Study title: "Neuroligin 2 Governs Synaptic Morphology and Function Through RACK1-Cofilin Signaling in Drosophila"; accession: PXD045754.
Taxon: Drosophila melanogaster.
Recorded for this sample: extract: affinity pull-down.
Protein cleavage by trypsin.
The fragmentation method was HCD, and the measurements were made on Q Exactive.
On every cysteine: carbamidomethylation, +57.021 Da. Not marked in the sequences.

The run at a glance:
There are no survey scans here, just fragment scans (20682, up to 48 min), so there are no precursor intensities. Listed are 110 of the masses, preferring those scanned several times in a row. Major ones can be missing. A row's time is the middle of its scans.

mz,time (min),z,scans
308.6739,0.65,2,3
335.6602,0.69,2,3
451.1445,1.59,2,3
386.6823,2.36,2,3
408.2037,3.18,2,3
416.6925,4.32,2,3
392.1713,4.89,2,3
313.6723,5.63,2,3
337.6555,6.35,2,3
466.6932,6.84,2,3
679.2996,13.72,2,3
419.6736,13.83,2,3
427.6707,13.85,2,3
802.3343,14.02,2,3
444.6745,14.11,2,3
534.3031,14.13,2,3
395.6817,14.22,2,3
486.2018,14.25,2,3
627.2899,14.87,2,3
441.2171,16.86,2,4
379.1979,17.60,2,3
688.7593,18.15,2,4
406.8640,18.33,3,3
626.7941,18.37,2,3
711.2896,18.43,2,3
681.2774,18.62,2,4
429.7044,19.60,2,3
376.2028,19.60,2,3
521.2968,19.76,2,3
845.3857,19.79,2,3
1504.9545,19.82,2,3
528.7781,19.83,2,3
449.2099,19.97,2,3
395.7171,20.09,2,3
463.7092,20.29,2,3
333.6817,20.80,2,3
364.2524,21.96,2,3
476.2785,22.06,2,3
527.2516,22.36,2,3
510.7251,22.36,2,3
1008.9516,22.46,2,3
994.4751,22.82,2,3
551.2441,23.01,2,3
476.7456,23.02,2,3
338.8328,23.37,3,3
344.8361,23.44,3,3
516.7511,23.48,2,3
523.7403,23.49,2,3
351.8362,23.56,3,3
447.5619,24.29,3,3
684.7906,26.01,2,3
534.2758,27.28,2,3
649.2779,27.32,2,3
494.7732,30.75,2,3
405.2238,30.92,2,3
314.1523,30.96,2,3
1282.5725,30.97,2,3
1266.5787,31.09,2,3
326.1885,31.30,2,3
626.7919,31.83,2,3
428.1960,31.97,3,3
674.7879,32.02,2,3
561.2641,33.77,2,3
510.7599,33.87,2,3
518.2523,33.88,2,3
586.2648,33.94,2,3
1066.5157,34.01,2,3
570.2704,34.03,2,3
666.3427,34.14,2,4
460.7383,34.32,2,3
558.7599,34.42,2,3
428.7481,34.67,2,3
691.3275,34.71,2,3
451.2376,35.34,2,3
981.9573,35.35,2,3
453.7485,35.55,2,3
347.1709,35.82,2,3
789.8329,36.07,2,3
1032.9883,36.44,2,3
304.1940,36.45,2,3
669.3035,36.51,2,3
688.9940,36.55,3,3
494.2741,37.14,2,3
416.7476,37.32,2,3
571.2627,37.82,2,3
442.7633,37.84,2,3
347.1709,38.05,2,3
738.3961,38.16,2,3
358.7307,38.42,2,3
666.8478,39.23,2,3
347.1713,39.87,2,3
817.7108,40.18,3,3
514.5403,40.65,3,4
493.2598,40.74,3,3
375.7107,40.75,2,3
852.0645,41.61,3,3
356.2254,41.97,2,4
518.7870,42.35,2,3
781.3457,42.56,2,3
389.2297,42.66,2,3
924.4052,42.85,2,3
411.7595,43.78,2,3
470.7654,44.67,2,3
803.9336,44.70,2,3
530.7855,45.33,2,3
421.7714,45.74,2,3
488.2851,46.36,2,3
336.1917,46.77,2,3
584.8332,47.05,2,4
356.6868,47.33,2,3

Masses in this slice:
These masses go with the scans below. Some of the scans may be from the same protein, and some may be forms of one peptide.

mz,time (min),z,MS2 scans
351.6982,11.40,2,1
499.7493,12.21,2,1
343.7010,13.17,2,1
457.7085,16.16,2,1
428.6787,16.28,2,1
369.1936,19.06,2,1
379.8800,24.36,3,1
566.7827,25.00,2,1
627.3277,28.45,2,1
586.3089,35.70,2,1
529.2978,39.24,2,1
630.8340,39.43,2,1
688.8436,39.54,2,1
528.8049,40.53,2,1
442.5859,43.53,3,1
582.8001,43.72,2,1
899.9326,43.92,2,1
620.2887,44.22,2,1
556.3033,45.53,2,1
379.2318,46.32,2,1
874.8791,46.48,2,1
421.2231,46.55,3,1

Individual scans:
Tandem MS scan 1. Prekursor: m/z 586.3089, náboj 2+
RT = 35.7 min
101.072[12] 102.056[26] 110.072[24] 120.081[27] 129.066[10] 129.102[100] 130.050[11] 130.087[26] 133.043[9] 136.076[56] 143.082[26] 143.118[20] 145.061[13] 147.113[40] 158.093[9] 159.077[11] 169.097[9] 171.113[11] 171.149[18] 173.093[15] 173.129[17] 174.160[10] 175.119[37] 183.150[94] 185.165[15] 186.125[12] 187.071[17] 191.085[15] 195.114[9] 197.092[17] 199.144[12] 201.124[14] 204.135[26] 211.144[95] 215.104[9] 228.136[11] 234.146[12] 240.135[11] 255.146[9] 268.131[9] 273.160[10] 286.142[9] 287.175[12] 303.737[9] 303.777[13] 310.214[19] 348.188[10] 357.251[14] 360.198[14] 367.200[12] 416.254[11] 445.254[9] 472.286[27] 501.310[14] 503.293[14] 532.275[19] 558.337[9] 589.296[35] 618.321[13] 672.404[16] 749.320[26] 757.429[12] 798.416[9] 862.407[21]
ID: PLVLCGPSGSGK
Assignment confidence: high, 99%
Peak annotations:
m/z 129.102: y1-H2O
m/z 211.144: b2
m/z 183.150: a2
m/z 147.113: y1
m/z 589.296: y7
m/z 749.320: y8
m/z 204.135: y2
m/z 130.087: y1-NH3
m/z 862.407: y9
m/z 532.275: y6
m/z 310.214: b3
m/z 186.125: y2-H2O
m/z 273.160: y3-H2O
m/z 348.188: y4
m/z 286.142: y7-H2O++
m/z 133.043: imm C(cam)

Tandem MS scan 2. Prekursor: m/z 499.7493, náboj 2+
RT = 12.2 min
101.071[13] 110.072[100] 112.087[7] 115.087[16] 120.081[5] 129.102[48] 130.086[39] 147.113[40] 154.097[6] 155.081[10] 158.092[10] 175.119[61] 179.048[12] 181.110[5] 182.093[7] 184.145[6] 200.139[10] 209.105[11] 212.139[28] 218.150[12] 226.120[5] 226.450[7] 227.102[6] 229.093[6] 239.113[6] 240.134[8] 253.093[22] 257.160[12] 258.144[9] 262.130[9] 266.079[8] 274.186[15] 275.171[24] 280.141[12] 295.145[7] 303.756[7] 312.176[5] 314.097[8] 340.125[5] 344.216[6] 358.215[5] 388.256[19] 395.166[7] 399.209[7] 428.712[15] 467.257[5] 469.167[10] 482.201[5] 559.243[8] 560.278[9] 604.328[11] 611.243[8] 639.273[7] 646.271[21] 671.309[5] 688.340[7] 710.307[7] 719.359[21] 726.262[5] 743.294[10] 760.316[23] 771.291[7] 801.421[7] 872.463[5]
ID: AAHDSELGAK
Assignment confidence: high, 99%
Peak annotations:
m/z 110.072: imm H
m/z 129.102: y1-H2O
m/z 147.113: y1
m/z 130.086: y1-NH3
m/z 275.171: y3
m/z 253.093: int HD
m/z 719.359: y7
m/z 388.256: y4
m/z 115.087: a2
m/z 428.712: y8++
m/z 218.150: y2
m/z 257.160: y3-H2O
m/z 280.141: b3
m/z 604.328: y6
m/z 209.105: int AH
m/z 469.167: int HDSE
m/z 200.139: y2-H2O
m/z 262.130: b3-H2O
m/z 258.144: y3-NH3
m/z 611.243: b6
m/z 395.166: b4
m/z 482.201: b5
m/z 181.110: int AH-CO
m/z 340.125: int HDS

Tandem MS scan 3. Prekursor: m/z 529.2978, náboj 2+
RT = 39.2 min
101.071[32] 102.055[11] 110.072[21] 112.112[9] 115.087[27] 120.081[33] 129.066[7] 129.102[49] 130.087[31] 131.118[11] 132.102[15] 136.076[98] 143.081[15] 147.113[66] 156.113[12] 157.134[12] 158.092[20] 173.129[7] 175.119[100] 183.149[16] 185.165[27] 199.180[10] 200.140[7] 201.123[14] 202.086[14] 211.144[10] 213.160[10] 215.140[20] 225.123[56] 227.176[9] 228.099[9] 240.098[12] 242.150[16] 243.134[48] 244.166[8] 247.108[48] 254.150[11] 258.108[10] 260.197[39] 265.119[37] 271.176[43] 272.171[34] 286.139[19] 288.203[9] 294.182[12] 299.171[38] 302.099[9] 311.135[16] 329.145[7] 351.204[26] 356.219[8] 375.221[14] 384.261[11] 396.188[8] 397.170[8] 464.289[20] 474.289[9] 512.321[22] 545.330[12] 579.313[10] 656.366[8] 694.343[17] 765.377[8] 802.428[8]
ID: AALEQAVDIK
Assignment confidence: high, 99%
Peak annotations:
m/z 147.113: y1
m/z 129.102: y1-H2O
m/z 260.197: y2
m/z 101.071: imm Q
m/z 130.087: y1-NH3
m/z 115.087: a2
m/z 143.081: b2
m/z 375.221: y3
m/z 545.330: y5
m/z 102.055: imm E
m/z 474.289: y4
m/z 656.366: y6-NH3
m/z 802.428: y7

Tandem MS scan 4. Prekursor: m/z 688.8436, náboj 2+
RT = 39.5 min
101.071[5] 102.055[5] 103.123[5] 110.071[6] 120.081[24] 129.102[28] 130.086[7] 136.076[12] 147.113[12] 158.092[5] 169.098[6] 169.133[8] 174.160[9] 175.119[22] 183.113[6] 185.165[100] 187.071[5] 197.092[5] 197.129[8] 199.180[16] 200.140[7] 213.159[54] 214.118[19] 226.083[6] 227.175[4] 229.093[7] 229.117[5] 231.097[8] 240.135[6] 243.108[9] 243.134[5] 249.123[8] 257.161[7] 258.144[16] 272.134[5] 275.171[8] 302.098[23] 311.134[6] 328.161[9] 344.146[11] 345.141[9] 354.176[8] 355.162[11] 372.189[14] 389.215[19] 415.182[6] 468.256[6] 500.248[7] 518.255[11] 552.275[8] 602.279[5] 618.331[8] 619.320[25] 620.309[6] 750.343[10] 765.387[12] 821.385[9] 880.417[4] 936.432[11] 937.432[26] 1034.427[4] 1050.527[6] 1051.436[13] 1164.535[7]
ID: VLIDDAMTENQK
Assignment confidence: high, 99%
Peak annotations:
m/z 185.165: a2
m/z 213.159: b2
m/z 129.102: y1-H2O
m/z 302.098: int DDA
m/z 389.215: y3
m/z 258.144: y2-NH3
m/z 372.189: y3-NH3
m/z 1051.436: y9
m/z 147.113: y1
m/z 344.146: int IDD
m/z 518.255: y4
m/z 750.343: y6
m/z 821.385: y7
m/z 345.141: int TEN
m/z 275.171: y2
m/z 1164.535: y10
m/z 130.086: y1-NH3
m/z 257.161: y2-H2O
m/z 500.248: y4-H2O
m/z 415.182: int IDDA
m/z 602.279: y5-NH3
m/z 101.071: imm Q
m/z 102.055: imm E

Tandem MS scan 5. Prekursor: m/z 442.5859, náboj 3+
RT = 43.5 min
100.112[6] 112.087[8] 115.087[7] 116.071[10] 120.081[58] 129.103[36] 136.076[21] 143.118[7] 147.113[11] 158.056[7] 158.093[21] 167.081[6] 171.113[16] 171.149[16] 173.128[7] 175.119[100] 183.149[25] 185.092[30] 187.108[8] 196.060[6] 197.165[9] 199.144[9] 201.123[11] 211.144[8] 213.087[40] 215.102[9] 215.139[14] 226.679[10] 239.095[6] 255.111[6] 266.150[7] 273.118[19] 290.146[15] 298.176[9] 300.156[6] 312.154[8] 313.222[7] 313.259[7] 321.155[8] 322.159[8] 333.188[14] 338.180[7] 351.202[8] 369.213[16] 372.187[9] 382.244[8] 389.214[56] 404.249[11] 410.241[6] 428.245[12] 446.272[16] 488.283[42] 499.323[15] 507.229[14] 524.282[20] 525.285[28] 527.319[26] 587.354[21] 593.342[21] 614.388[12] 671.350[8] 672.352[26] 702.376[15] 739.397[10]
ID: KIADVPDVVVDR
Assignment confidence: high, 99%
Peak annotations:
m/z 175.119: y1
m/z 389.214: y3
m/z 488.283: y4
m/z 527.319: b5
m/z 587.354: y5
m/z 158.093: y1-NH3
m/z 273.118: y2-NH3
m/z 702.376: y6
m/z 290.146: y2
m/z 499.323: a5
m/z 739.397: b7
m/z 372.187: y3-NH3
m/z 312.154: int DVP
m/z 112.087: imm R-NH3
m/z 313.222: b3
m/z 410.241: b4-H2O
m/z 300.156: int IAD

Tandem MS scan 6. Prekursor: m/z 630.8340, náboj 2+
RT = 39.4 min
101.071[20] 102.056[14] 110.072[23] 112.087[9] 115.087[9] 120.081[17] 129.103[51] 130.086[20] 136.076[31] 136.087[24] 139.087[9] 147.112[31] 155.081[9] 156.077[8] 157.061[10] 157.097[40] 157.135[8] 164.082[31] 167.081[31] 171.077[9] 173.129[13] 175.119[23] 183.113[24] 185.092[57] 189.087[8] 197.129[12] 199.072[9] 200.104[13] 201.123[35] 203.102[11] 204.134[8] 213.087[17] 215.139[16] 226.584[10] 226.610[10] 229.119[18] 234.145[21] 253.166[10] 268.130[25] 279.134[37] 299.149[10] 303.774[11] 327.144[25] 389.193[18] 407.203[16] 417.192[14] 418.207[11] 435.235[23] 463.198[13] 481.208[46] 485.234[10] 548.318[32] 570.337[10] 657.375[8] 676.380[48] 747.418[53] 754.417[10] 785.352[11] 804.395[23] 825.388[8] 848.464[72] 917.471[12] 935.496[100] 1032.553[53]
ID: IDPSTAQIRPY
Assignment confidence: high, 99%
Peak annotations:
m/z 935.496: y8
m/z 848.464: y7
m/z 1032.553: y9
m/z 747.418: y6
m/z 676.380: y5
m/z 279.134: y2
m/z 201.123: a2
m/z 548.318: y4
m/z 136.076: imm Y
m/z 435.235: y3
m/z 101.071: imm Q
m/z 229.119: b2
m/z 418.207: y3-NH3
m/z 485.234: int PSTAQ
m/z 112.087: imm R-NH3

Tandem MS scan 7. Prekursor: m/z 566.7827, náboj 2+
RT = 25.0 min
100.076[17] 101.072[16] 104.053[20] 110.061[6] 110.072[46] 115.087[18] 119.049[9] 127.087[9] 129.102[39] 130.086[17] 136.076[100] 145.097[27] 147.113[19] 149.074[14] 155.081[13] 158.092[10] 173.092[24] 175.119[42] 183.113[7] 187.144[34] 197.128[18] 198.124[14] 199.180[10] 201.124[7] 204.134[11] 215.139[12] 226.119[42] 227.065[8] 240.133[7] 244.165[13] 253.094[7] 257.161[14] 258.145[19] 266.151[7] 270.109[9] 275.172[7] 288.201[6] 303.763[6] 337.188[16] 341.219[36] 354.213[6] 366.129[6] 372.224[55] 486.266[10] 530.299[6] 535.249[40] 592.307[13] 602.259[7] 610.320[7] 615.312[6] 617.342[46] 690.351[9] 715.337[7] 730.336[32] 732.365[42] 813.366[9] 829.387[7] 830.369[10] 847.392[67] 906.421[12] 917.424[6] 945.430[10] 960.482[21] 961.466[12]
ID: ATIDDSNQLR
Assignment confidence: high, 99%
Peak annotations:
m/z 847.392: y7
m/z 617.342: y5
m/z 732.365: y6
m/z 175.119: y1
m/z 145.097: a2
m/z 173.092: b2
m/z 960.482: y8
m/z 101.072: imm Q
m/z 155.081: b2-H2O
m/z 158.092: y1-NH3
m/z 830.369: y7-NH3
m/z 715.337: y6-NH3
m/z 829.387: y7-H2O
m/z 530.299: y4
m/z 288.201: y2
Looks chimeric with: LTRDEDTNYGYPQK [z=3] - y1 147.113, b2 215.139, y2 275.172, y3 372.224, b4 486.266, y5 592.307, b5 615.312, b6 730.336, b8 945.430

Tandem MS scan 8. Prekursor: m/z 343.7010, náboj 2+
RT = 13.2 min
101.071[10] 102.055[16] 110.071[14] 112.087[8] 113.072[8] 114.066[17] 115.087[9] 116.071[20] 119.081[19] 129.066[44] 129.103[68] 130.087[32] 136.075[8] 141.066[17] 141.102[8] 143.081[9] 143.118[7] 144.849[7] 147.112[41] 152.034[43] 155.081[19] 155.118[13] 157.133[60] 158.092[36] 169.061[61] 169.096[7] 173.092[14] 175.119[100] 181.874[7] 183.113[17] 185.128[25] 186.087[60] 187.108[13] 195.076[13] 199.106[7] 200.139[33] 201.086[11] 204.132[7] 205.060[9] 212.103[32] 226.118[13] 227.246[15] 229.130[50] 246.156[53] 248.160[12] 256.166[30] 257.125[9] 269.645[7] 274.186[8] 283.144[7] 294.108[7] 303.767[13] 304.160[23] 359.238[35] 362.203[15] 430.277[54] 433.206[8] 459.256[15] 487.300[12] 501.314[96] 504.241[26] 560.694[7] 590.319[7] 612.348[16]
ID: GQAALAR
Assignment confidence: fairly high, 95%
Peak annotations:
m/z 175.119: y1
m/z 501.314: y5
m/z 169.061: b2-NH3
m/z 186.087: b2
m/z 430.277: y4
m/z 246.156: y2
m/z 229.130: a3
m/z 158.092: a2
m/z 359.238: y3
m/z 256.166: int AAL
m/z 612.348: y6-NH3
m/z 101.071: imm Q
m/z 257.125: b3
m/z 112.087: imm R-NH3

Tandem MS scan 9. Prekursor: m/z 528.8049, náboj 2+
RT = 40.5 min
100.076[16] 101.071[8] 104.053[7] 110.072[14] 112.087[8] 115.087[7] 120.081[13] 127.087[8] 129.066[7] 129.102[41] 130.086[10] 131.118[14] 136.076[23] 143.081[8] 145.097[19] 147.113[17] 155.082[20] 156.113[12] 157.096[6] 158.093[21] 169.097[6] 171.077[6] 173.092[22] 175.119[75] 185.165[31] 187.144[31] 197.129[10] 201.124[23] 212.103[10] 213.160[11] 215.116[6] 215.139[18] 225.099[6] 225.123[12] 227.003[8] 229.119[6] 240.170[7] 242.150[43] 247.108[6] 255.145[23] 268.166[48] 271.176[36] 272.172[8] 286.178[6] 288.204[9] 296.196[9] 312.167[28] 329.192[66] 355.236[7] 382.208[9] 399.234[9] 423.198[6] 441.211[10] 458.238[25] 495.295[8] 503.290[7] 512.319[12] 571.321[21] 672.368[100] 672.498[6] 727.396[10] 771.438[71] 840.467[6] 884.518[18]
ID: ATIVTIEGPR
Assignment confidence: high, 99%
Peak annotations:
m/z 672.368: y6
m/z 175.119: y1
m/z 771.438: y7
m/z 329.192: y3
m/z 268.166: b3-H2O
m/z 187.144: int TI-CO
m/z 185.165: int IV-CO
m/z 312.167: y3-NH3
m/z 458.238: y4
m/z 201.124: int VT
m/z 255.145: y2-NH3
m/z 173.092: b2
m/z 158.093: y1-NH3
m/z 571.321: y5
m/z 155.082: b2-H2O
m/z 145.097: a2
m/z 884.518: y8
m/z 215.139: int TI
m/z 213.160: int IV
m/z 197.129: int TI-H2O
m/z 441.211: y4-NH3
m/z 112.087: imm R-NH3
m/z 272.172: y2
m/z 286.178: b3

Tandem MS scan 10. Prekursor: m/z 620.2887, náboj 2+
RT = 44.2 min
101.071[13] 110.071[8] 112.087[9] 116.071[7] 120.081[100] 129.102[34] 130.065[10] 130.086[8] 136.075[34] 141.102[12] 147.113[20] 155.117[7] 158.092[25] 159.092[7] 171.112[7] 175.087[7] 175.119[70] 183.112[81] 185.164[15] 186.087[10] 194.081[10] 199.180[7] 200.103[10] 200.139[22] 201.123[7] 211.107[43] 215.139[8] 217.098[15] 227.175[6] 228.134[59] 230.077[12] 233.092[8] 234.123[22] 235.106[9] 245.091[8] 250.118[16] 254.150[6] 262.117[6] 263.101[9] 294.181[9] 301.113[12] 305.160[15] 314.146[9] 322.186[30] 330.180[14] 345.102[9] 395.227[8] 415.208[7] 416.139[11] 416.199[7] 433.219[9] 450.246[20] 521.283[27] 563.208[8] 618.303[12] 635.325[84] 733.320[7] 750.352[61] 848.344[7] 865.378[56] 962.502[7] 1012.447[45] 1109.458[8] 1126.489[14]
ID: LNFDDNAQFR
Assignment confidence: high, 99%
Peak annotations:
m/z 120.081: imm F
m/z 635.325: y5
m/z 175.119: y1
m/z 750.352: y6
m/z 228.134: b2
m/z 865.378: y7
m/z 1012.447: y8
m/z 211.107: b2-NH3
m/z 322.186: y2
m/z 521.283: y4
m/z 158.092: y1-NH3
m/z 200.139: a2
m/z 234.123: int NF-CO
m/z 450.246: y3
m/z 305.160: y2-NH3
m/z 1126.489: y9
m/z 101.071: imm Q
m/z 301.113: int DNA
m/z 618.303: y5-NH3
m/z 230.077: int DN
m/z 416.139: int DDNA
m/z 186.087: int NA
m/z 200.103: int AQ
m/z 433.219: y3-NH3
m/z 345.102: int DDN
m/z 112.087: imm R-NH3
m/z 314.146: int NAQ
m/z 263.101: int FD
m/z 235.106: int FD-CO
m/z 1109.458: y9-NH3
m/z 733.320: y6-NH3
m/z 848.344: y7-NH3
m/z 262.117: int NF

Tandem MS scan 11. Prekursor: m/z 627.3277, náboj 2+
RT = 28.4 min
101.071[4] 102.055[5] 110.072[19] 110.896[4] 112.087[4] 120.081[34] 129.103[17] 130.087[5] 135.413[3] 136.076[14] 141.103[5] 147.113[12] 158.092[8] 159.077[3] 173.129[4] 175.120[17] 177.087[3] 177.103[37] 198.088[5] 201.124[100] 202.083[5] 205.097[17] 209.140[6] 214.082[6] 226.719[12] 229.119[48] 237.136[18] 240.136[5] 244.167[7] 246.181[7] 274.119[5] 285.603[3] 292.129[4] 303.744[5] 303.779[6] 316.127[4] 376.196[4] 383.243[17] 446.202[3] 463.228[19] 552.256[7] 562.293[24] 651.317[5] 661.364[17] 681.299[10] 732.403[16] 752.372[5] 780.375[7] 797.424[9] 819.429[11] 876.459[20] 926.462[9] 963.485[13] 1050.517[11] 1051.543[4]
ID: DLVENSNVHVK
Assignment confidence: high, 99%
Peak annotations:
m/z 201.124: a2
m/z 229.119: b2
m/z 110.072: imm H
m/z 383.243: y3
m/z 129.103: y1-H2O
m/z 147.113: y1
m/z 926.462: y8
m/z 797.424: y7
m/z 246.181: y2
m/z 130.087: y1-NH3
m/z 102.055: imm E
m/z 316.127: int NSN

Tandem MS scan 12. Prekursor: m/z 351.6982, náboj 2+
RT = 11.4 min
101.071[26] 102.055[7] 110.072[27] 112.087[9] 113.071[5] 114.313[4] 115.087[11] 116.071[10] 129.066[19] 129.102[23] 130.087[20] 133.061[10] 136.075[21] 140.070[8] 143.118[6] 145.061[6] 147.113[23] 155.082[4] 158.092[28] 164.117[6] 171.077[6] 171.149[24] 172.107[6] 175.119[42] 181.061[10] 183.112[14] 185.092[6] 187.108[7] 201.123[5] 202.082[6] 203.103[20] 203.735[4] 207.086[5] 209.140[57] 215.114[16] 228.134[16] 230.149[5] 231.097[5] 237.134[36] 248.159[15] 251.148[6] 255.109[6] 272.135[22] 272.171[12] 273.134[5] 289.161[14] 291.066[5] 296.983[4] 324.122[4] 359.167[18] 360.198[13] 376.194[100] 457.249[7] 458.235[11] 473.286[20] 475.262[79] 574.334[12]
ID: GAVVSGGR
Assignment confidence: high, 98%
Peak annotations:
m/z 376.194: y4
m/z 475.262: y5
m/z 175.119: y1
m/z 158.092: y1-NH3
m/z 101.071: a2
m/z 272.135: y3-NH3
m/z 129.066: b2
m/z 359.167: y4-NH3
m/z 215.114: y2-NH3
m/z 228.134: b3
m/z 289.161: y3
m/z 574.334: y6
m/z 458.235: y5-NH3
m/z 112.087: imm R-NH3
m/z 457.249: y5-H2O
m/z 187.108: int VS
m/z 145.061: int SG
m/z 202.082: int SGG

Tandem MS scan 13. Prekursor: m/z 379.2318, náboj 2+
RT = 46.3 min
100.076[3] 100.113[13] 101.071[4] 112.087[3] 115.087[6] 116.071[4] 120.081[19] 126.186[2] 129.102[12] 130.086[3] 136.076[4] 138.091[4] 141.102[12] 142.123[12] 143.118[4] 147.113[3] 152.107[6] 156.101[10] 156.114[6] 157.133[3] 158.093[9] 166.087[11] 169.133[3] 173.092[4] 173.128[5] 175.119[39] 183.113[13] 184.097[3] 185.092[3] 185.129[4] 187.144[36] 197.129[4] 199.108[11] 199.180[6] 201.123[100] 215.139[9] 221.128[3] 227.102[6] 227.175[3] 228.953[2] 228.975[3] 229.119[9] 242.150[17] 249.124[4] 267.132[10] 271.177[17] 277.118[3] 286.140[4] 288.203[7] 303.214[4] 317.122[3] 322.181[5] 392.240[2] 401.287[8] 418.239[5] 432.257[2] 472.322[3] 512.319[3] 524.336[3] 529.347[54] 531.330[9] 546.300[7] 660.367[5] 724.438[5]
ID: DLGAIIR
Assignment confidence: high, 98%
Peak annotations:
m/z 201.123: a2
m/z 529.347: y5
m/z 175.119: y1
m/z 242.150: int LGA
m/z 271.177: y2-NH3
m/z 158.093: y1-NH3
m/z 229.119: b2
m/z 401.287: y3
m/z 288.203: y2
m/z 199.180: int II-CO
m/z 286.140: b3
m/z 185.129: int AI
m/z 112.087: imm R-NH3
m/z 157.133: int AI-CO
m/z 512.319: y5-NH3
m/z 472.322: y4
m/z 227.175: int II

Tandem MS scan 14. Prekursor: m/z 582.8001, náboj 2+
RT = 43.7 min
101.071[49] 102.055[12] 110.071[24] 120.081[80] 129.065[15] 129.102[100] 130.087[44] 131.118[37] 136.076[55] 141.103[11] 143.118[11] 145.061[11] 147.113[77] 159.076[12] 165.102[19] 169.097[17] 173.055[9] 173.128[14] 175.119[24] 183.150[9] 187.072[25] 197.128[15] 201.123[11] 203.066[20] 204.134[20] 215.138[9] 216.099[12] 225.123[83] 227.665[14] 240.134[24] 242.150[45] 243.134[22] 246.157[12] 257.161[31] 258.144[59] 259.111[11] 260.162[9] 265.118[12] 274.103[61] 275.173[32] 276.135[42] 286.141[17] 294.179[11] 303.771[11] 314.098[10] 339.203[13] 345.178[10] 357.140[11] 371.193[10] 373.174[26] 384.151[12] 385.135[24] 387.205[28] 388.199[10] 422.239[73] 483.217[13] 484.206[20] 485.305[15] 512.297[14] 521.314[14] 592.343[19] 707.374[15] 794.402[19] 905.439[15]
ID: [+42.0106]-SLQSDAVFQK
Assignment confidence: high, 99%
Peak annotations:
m/z 129.102: y1-H2O
m/z 225.123: b2-H2O
m/z 120.081: imm F
m/z 147.113: y1
m/z 422.239: y3
m/z 274.103: int SDA
m/z 258.144: y2-NH3
m/z 101.071: imm Q
m/z 130.087: y1-NH3
m/z 275.173: y2
m/z 257.161: y2-H2O
m/z 373.174: int SDAV
m/z 243.134: b2
m/z 794.402: y7
m/z 592.343: y5
m/z 286.141: int DAV
m/z 707.374: y6
m/z 905.439: y8-NH3
m/z 521.314: y4
m/z 102.055: a1
m/z 371.193: b3
m/z 215.138: a2

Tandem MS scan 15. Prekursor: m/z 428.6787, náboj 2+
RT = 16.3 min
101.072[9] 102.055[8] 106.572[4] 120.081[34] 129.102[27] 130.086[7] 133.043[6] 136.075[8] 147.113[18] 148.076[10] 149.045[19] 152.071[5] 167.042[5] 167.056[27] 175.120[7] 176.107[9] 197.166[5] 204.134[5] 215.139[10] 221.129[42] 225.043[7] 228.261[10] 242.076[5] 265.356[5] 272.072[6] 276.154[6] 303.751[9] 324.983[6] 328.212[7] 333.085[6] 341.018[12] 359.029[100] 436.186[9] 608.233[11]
ID: TFGDCEK
Assignment confidence: fairly high, 95%
Peak annotations:
m/z 221.129: a2
m/z 120.081: imm F
m/z 129.102: y1-H2O
m/z 147.113: y1
m/z 608.233: y5
m/z 436.186: y3
m/z 102.055: imm E
m/z 130.086: y1-NH3
m/z 133.043: imm C(cam)
m/z 333.085: int GDC
m/z 276.154: y2

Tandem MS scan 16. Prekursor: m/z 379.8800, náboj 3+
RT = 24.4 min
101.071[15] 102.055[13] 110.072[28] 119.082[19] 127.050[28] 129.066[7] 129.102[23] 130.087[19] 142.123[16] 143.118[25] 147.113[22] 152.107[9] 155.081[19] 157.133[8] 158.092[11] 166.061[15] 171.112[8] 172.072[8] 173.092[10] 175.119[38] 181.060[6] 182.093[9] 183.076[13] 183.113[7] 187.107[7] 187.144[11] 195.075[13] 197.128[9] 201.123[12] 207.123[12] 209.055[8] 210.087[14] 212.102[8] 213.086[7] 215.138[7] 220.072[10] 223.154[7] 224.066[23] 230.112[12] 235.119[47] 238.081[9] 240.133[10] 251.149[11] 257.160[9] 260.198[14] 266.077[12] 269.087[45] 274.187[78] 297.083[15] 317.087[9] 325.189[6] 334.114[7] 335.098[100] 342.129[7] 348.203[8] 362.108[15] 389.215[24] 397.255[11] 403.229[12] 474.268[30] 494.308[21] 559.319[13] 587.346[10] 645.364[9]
ID: LTQETAPHLK
Assignment confidence: high, 99%
Peak annotations:
m/z 110.072: imm H
m/z 389.215: y7-H2O++
m/z 129.102: y1-H2O
m/z 147.113: y1
m/z 494.308: y4
m/z 130.087: y1-NH3
m/z 101.071: imm Q
m/z 260.198: y2
m/z 102.055: imm E
m/z 187.144: a2
m/z 397.255: y3
m/z 197.128: b2-H2O
m/z 215.138: b2
m/z 325.189: b3-H2O

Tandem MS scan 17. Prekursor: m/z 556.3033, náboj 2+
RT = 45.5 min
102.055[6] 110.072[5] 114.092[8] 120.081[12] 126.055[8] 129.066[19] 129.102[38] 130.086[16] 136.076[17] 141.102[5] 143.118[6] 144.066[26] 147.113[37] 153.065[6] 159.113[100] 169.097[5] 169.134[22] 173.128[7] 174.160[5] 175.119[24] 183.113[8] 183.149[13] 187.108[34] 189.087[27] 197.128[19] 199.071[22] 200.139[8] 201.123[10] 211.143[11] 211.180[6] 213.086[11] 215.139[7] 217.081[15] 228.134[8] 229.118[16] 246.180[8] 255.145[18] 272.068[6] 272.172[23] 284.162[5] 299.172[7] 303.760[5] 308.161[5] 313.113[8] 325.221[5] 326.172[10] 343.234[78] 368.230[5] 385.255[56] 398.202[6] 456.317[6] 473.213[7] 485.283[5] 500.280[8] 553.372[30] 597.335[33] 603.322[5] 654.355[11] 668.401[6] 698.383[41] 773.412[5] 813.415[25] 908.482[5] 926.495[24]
ID: DTNLDPLPVK
Assignment confidence: high, 99%
Peak annotations:
m/z 343.234: y3
m/z 129.102: y1-H2O
m/z 147.113: y1
m/z 553.372: y5
m/z 189.087: a2
m/z 199.071: b2-H2O
m/z 130.086: y1-NH3
m/z 217.081: b2
m/z 326.172: int LDP
m/z 313.113: b3-H2O
m/z 246.180: y2
m/z 456.317: y4
m/z 668.401: y6
m/z 325.221: y3-H2O
Looks chimeric with: SVLDTPDLPR [z=2] - y1 175.119, b2 187.108, y2 272.172, y3 385.255, y4 500.280, y5 597.335, y6 698.383, y7 813.415, y8 926.495

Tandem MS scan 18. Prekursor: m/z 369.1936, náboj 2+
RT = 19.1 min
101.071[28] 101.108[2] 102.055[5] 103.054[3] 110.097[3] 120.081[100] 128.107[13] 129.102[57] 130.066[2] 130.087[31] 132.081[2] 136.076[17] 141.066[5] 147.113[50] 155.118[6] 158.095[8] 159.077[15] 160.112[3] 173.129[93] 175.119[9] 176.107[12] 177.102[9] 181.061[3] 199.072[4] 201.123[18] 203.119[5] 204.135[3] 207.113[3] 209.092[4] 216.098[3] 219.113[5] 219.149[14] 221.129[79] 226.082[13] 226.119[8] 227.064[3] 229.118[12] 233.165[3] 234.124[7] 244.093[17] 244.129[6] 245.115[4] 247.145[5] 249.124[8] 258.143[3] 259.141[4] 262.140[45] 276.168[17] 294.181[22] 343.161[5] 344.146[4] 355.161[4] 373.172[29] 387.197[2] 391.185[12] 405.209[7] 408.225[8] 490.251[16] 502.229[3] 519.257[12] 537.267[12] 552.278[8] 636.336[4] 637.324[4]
ID: VGTFADK
Assignment confidence: very low, 30%
Also possible: ISGFEGK [very low, 20%]
Another sequence also explains some of the peaks.
Peak annotations for the leading candidate:
m/z 120.081: imm F
m/z 129.102: a2
m/z 147.113: y1
m/z 262.140: y2
m/z 130.087: y1-NH3
m/z 405.209: b4
m/z 244.129: y2-H2O
m/z 245.115: y2-NH3
m/z 258.143: b3
m/z 387.197: b4-H2O
m/z 101.108: imm K

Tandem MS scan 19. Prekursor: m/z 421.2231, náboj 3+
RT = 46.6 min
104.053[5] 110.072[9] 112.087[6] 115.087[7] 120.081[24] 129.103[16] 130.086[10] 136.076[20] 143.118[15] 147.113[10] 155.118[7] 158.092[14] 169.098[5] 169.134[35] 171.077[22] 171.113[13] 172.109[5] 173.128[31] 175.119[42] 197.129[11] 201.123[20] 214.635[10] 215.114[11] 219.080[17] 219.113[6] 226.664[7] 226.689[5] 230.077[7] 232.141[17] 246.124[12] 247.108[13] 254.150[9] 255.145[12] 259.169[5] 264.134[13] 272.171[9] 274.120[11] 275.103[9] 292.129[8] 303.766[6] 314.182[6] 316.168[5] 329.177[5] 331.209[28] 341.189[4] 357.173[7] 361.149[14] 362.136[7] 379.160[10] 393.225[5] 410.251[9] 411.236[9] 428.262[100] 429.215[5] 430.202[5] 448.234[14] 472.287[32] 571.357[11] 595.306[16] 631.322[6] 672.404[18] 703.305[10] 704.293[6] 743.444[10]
ID: QYSINDLPVGR
Assignment confidence: high, 99%
Peak annotations:
m/z 428.262: y4
m/z 175.119: y1
m/z 169.134: int PV-CO
m/z 173.128: int SI-CO
m/z 331.209: y3
m/z 201.123: int SI
m/z 136.076: imm Y
m/z 232.141: y2
m/z 361.149: b3-H2O
m/z 158.092: y1-NH3
m/z 264.134: a2
m/z 215.114: y2-NH3
m/z 274.120: b2-H2O
m/z 197.129: int PV
m/z 379.160: b3
m/z 214.635: y4++
m/z 703.305: b6-H2O
m/z 275.103: b2-NH3
m/z 411.236: y4-NH3
m/z 410.251: y4-H2O
m/z 254.150: int PVG
m/z 292.129: b2
m/z 362.136: b3-NH3
m/z 230.077: int ND
m/z 314.182: y3-NH3
m/z 112.087: imm R-NH3
m/z 704.293: b6-NH3

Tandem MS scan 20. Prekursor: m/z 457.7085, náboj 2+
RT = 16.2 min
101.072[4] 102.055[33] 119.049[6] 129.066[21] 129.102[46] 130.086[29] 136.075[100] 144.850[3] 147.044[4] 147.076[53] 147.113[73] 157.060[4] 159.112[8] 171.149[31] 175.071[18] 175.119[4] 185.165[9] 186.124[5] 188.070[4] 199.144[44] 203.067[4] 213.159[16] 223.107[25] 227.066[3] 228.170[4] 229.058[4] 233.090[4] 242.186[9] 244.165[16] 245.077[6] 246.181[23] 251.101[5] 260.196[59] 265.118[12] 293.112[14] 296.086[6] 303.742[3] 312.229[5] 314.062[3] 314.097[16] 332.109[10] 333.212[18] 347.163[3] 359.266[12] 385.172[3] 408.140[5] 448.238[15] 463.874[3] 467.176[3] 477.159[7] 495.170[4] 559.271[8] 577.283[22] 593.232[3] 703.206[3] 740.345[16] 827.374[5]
ID: not identified

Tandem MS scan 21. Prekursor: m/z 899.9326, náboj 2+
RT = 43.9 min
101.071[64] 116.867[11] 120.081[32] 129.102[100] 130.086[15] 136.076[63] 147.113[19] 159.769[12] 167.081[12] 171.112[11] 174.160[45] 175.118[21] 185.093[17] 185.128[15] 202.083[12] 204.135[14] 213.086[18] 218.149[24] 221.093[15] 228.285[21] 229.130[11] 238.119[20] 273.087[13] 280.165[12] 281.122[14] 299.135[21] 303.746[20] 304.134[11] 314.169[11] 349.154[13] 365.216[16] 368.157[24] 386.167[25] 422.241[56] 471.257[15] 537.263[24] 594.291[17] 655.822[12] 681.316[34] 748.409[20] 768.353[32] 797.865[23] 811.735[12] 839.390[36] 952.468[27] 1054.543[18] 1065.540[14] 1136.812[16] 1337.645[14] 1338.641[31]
ID: YGQPSNSILASSGN[+0.9840]GFAK
Assignment confidence: high, 98%
Peak annotations:
m/z 129.102: y1-H2O
m/z 101.071: imm Q
m/z 136.076: imm Y
m/z 422.241: y4
m/z 839.390: y9
m/z 681.316: y7
m/z 120.081: imm F
m/z 768.353: y8
m/z 952.468: y10
m/z 386.167: int PSNS
m/z 218.149: y2
m/z 537.263: y5
m/z 299.135: int PSN
m/z 147.113: y1
m/z 594.291: y6
m/z 365.216: y3
m/z 130.086: y1-NH3
m/z 221.093: b2
m/z 281.122: int PSN-H2O
m/z 1065.540: y11
m/z 349.154: b3

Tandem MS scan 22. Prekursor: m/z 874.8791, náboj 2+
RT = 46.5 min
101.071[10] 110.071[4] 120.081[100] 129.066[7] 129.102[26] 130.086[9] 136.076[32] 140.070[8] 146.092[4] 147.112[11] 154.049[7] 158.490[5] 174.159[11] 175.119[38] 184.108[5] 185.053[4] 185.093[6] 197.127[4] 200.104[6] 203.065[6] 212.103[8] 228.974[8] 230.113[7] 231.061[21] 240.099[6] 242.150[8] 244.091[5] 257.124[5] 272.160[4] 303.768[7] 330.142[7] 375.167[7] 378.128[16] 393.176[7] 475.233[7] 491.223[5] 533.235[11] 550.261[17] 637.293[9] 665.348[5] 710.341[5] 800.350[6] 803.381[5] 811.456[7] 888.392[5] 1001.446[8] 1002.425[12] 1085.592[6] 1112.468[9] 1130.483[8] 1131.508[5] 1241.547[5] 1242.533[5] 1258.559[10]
ID: DDFLQQN[+0.9840]SYSPYDR
Assignment confidence: low, 60%
Also possible: DDFLQQNSYSPYDR picked at isotope +1 [very low, 35%]
A deamidated peptide is hard to tell from a heavier isotope of the unmodified one.
Peak annotations for the leading candidate:
m/z 120.081: imm F
m/z 175.119: y1
m/z 136.076: imm Y
m/z 231.061: b2
m/z 550.261: y4
m/z 378.128: b3
m/z 1002.425: y8
m/z 533.235: y4-NH3
m/z 101.071: imm Q
m/z 1112.468: b9
m/z 637.293: y5
m/z 242.150: int LQ
m/z 1130.483: y9
m/z 203.065: a2
m/z 185.093: int SP
m/z 800.350: y6
m/z 257.124: int QQ
m/z 244.091: int QN[+0.9840]
m/z 491.223: b4

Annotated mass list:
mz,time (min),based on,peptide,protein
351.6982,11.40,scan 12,GAVVSGGR,SerRS
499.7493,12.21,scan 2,AAHDSELGAK,Spn2-RA
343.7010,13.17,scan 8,GQAALAR,RpL13A
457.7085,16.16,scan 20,unknown,-
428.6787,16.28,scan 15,TFGDCEK,SerRS
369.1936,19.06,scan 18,VGTFADK (only a guess),-
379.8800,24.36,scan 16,LTQETAPHLK,pdgy
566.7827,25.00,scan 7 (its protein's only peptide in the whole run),ATIDDSNQLR,spag (rests on one peptide)
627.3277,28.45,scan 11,DLVENSNVHVK,Spn2-RA
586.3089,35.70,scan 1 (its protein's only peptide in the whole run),PLVLCGPSGSGK,oya (rests on one peptide)
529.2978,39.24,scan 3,AALEQAVDIK,ATP-binding cassette sub-family F member 1 (Q9VYW4)
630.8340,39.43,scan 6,IDPSTAQIRPY,beta-PheRS
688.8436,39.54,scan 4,VLIDDAMTENQK,SerRS
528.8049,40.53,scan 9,ATIVTIEGPR,Mtap
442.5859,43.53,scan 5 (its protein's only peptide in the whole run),KIADVPDVVVDR,SERCA (rests on one peptide)
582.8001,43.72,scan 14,[+42.0106]-SLQSDAVFQK,GEO07753p1 (Q9VY92)
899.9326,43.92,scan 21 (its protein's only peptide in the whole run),YGQPSNSILASSGN[+0.9840]GFAK,Tina-1 (rests on one peptide)
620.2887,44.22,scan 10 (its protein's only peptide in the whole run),LNFDDNAQFR,ScsbetaG (rests on one peptide)
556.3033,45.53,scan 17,DTNLDPLPVK,Mtap
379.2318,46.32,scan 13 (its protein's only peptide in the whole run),DLGAIIR,psidin (rests on one peptide)
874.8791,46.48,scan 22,DDFLQQN[+0.9840]SYSPYDR (uncertain),Vha68-1
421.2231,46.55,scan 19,QYSINDLPVGR,Prx3

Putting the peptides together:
- Scans 2 and 11: 2 peptides of IP21982p (Spn2-RA, C5WLL8). These scans cover residues 212-221 and 300-310 of its 376 residues.
- Scans 4, 12 and 15: 3 peptides of serine--tRNA ligase (SerRS, Q9VQL1). These scans cover residues 110-121, 159-165 and 186-193 of its 501 residues.
- Scans 9 and 17: 2 peptides of S-methyl-5'-thioadenosine phosphorylase (Mtap, Q9V813). These scans cover residues 8-17 and 173-182 of its 289 residues.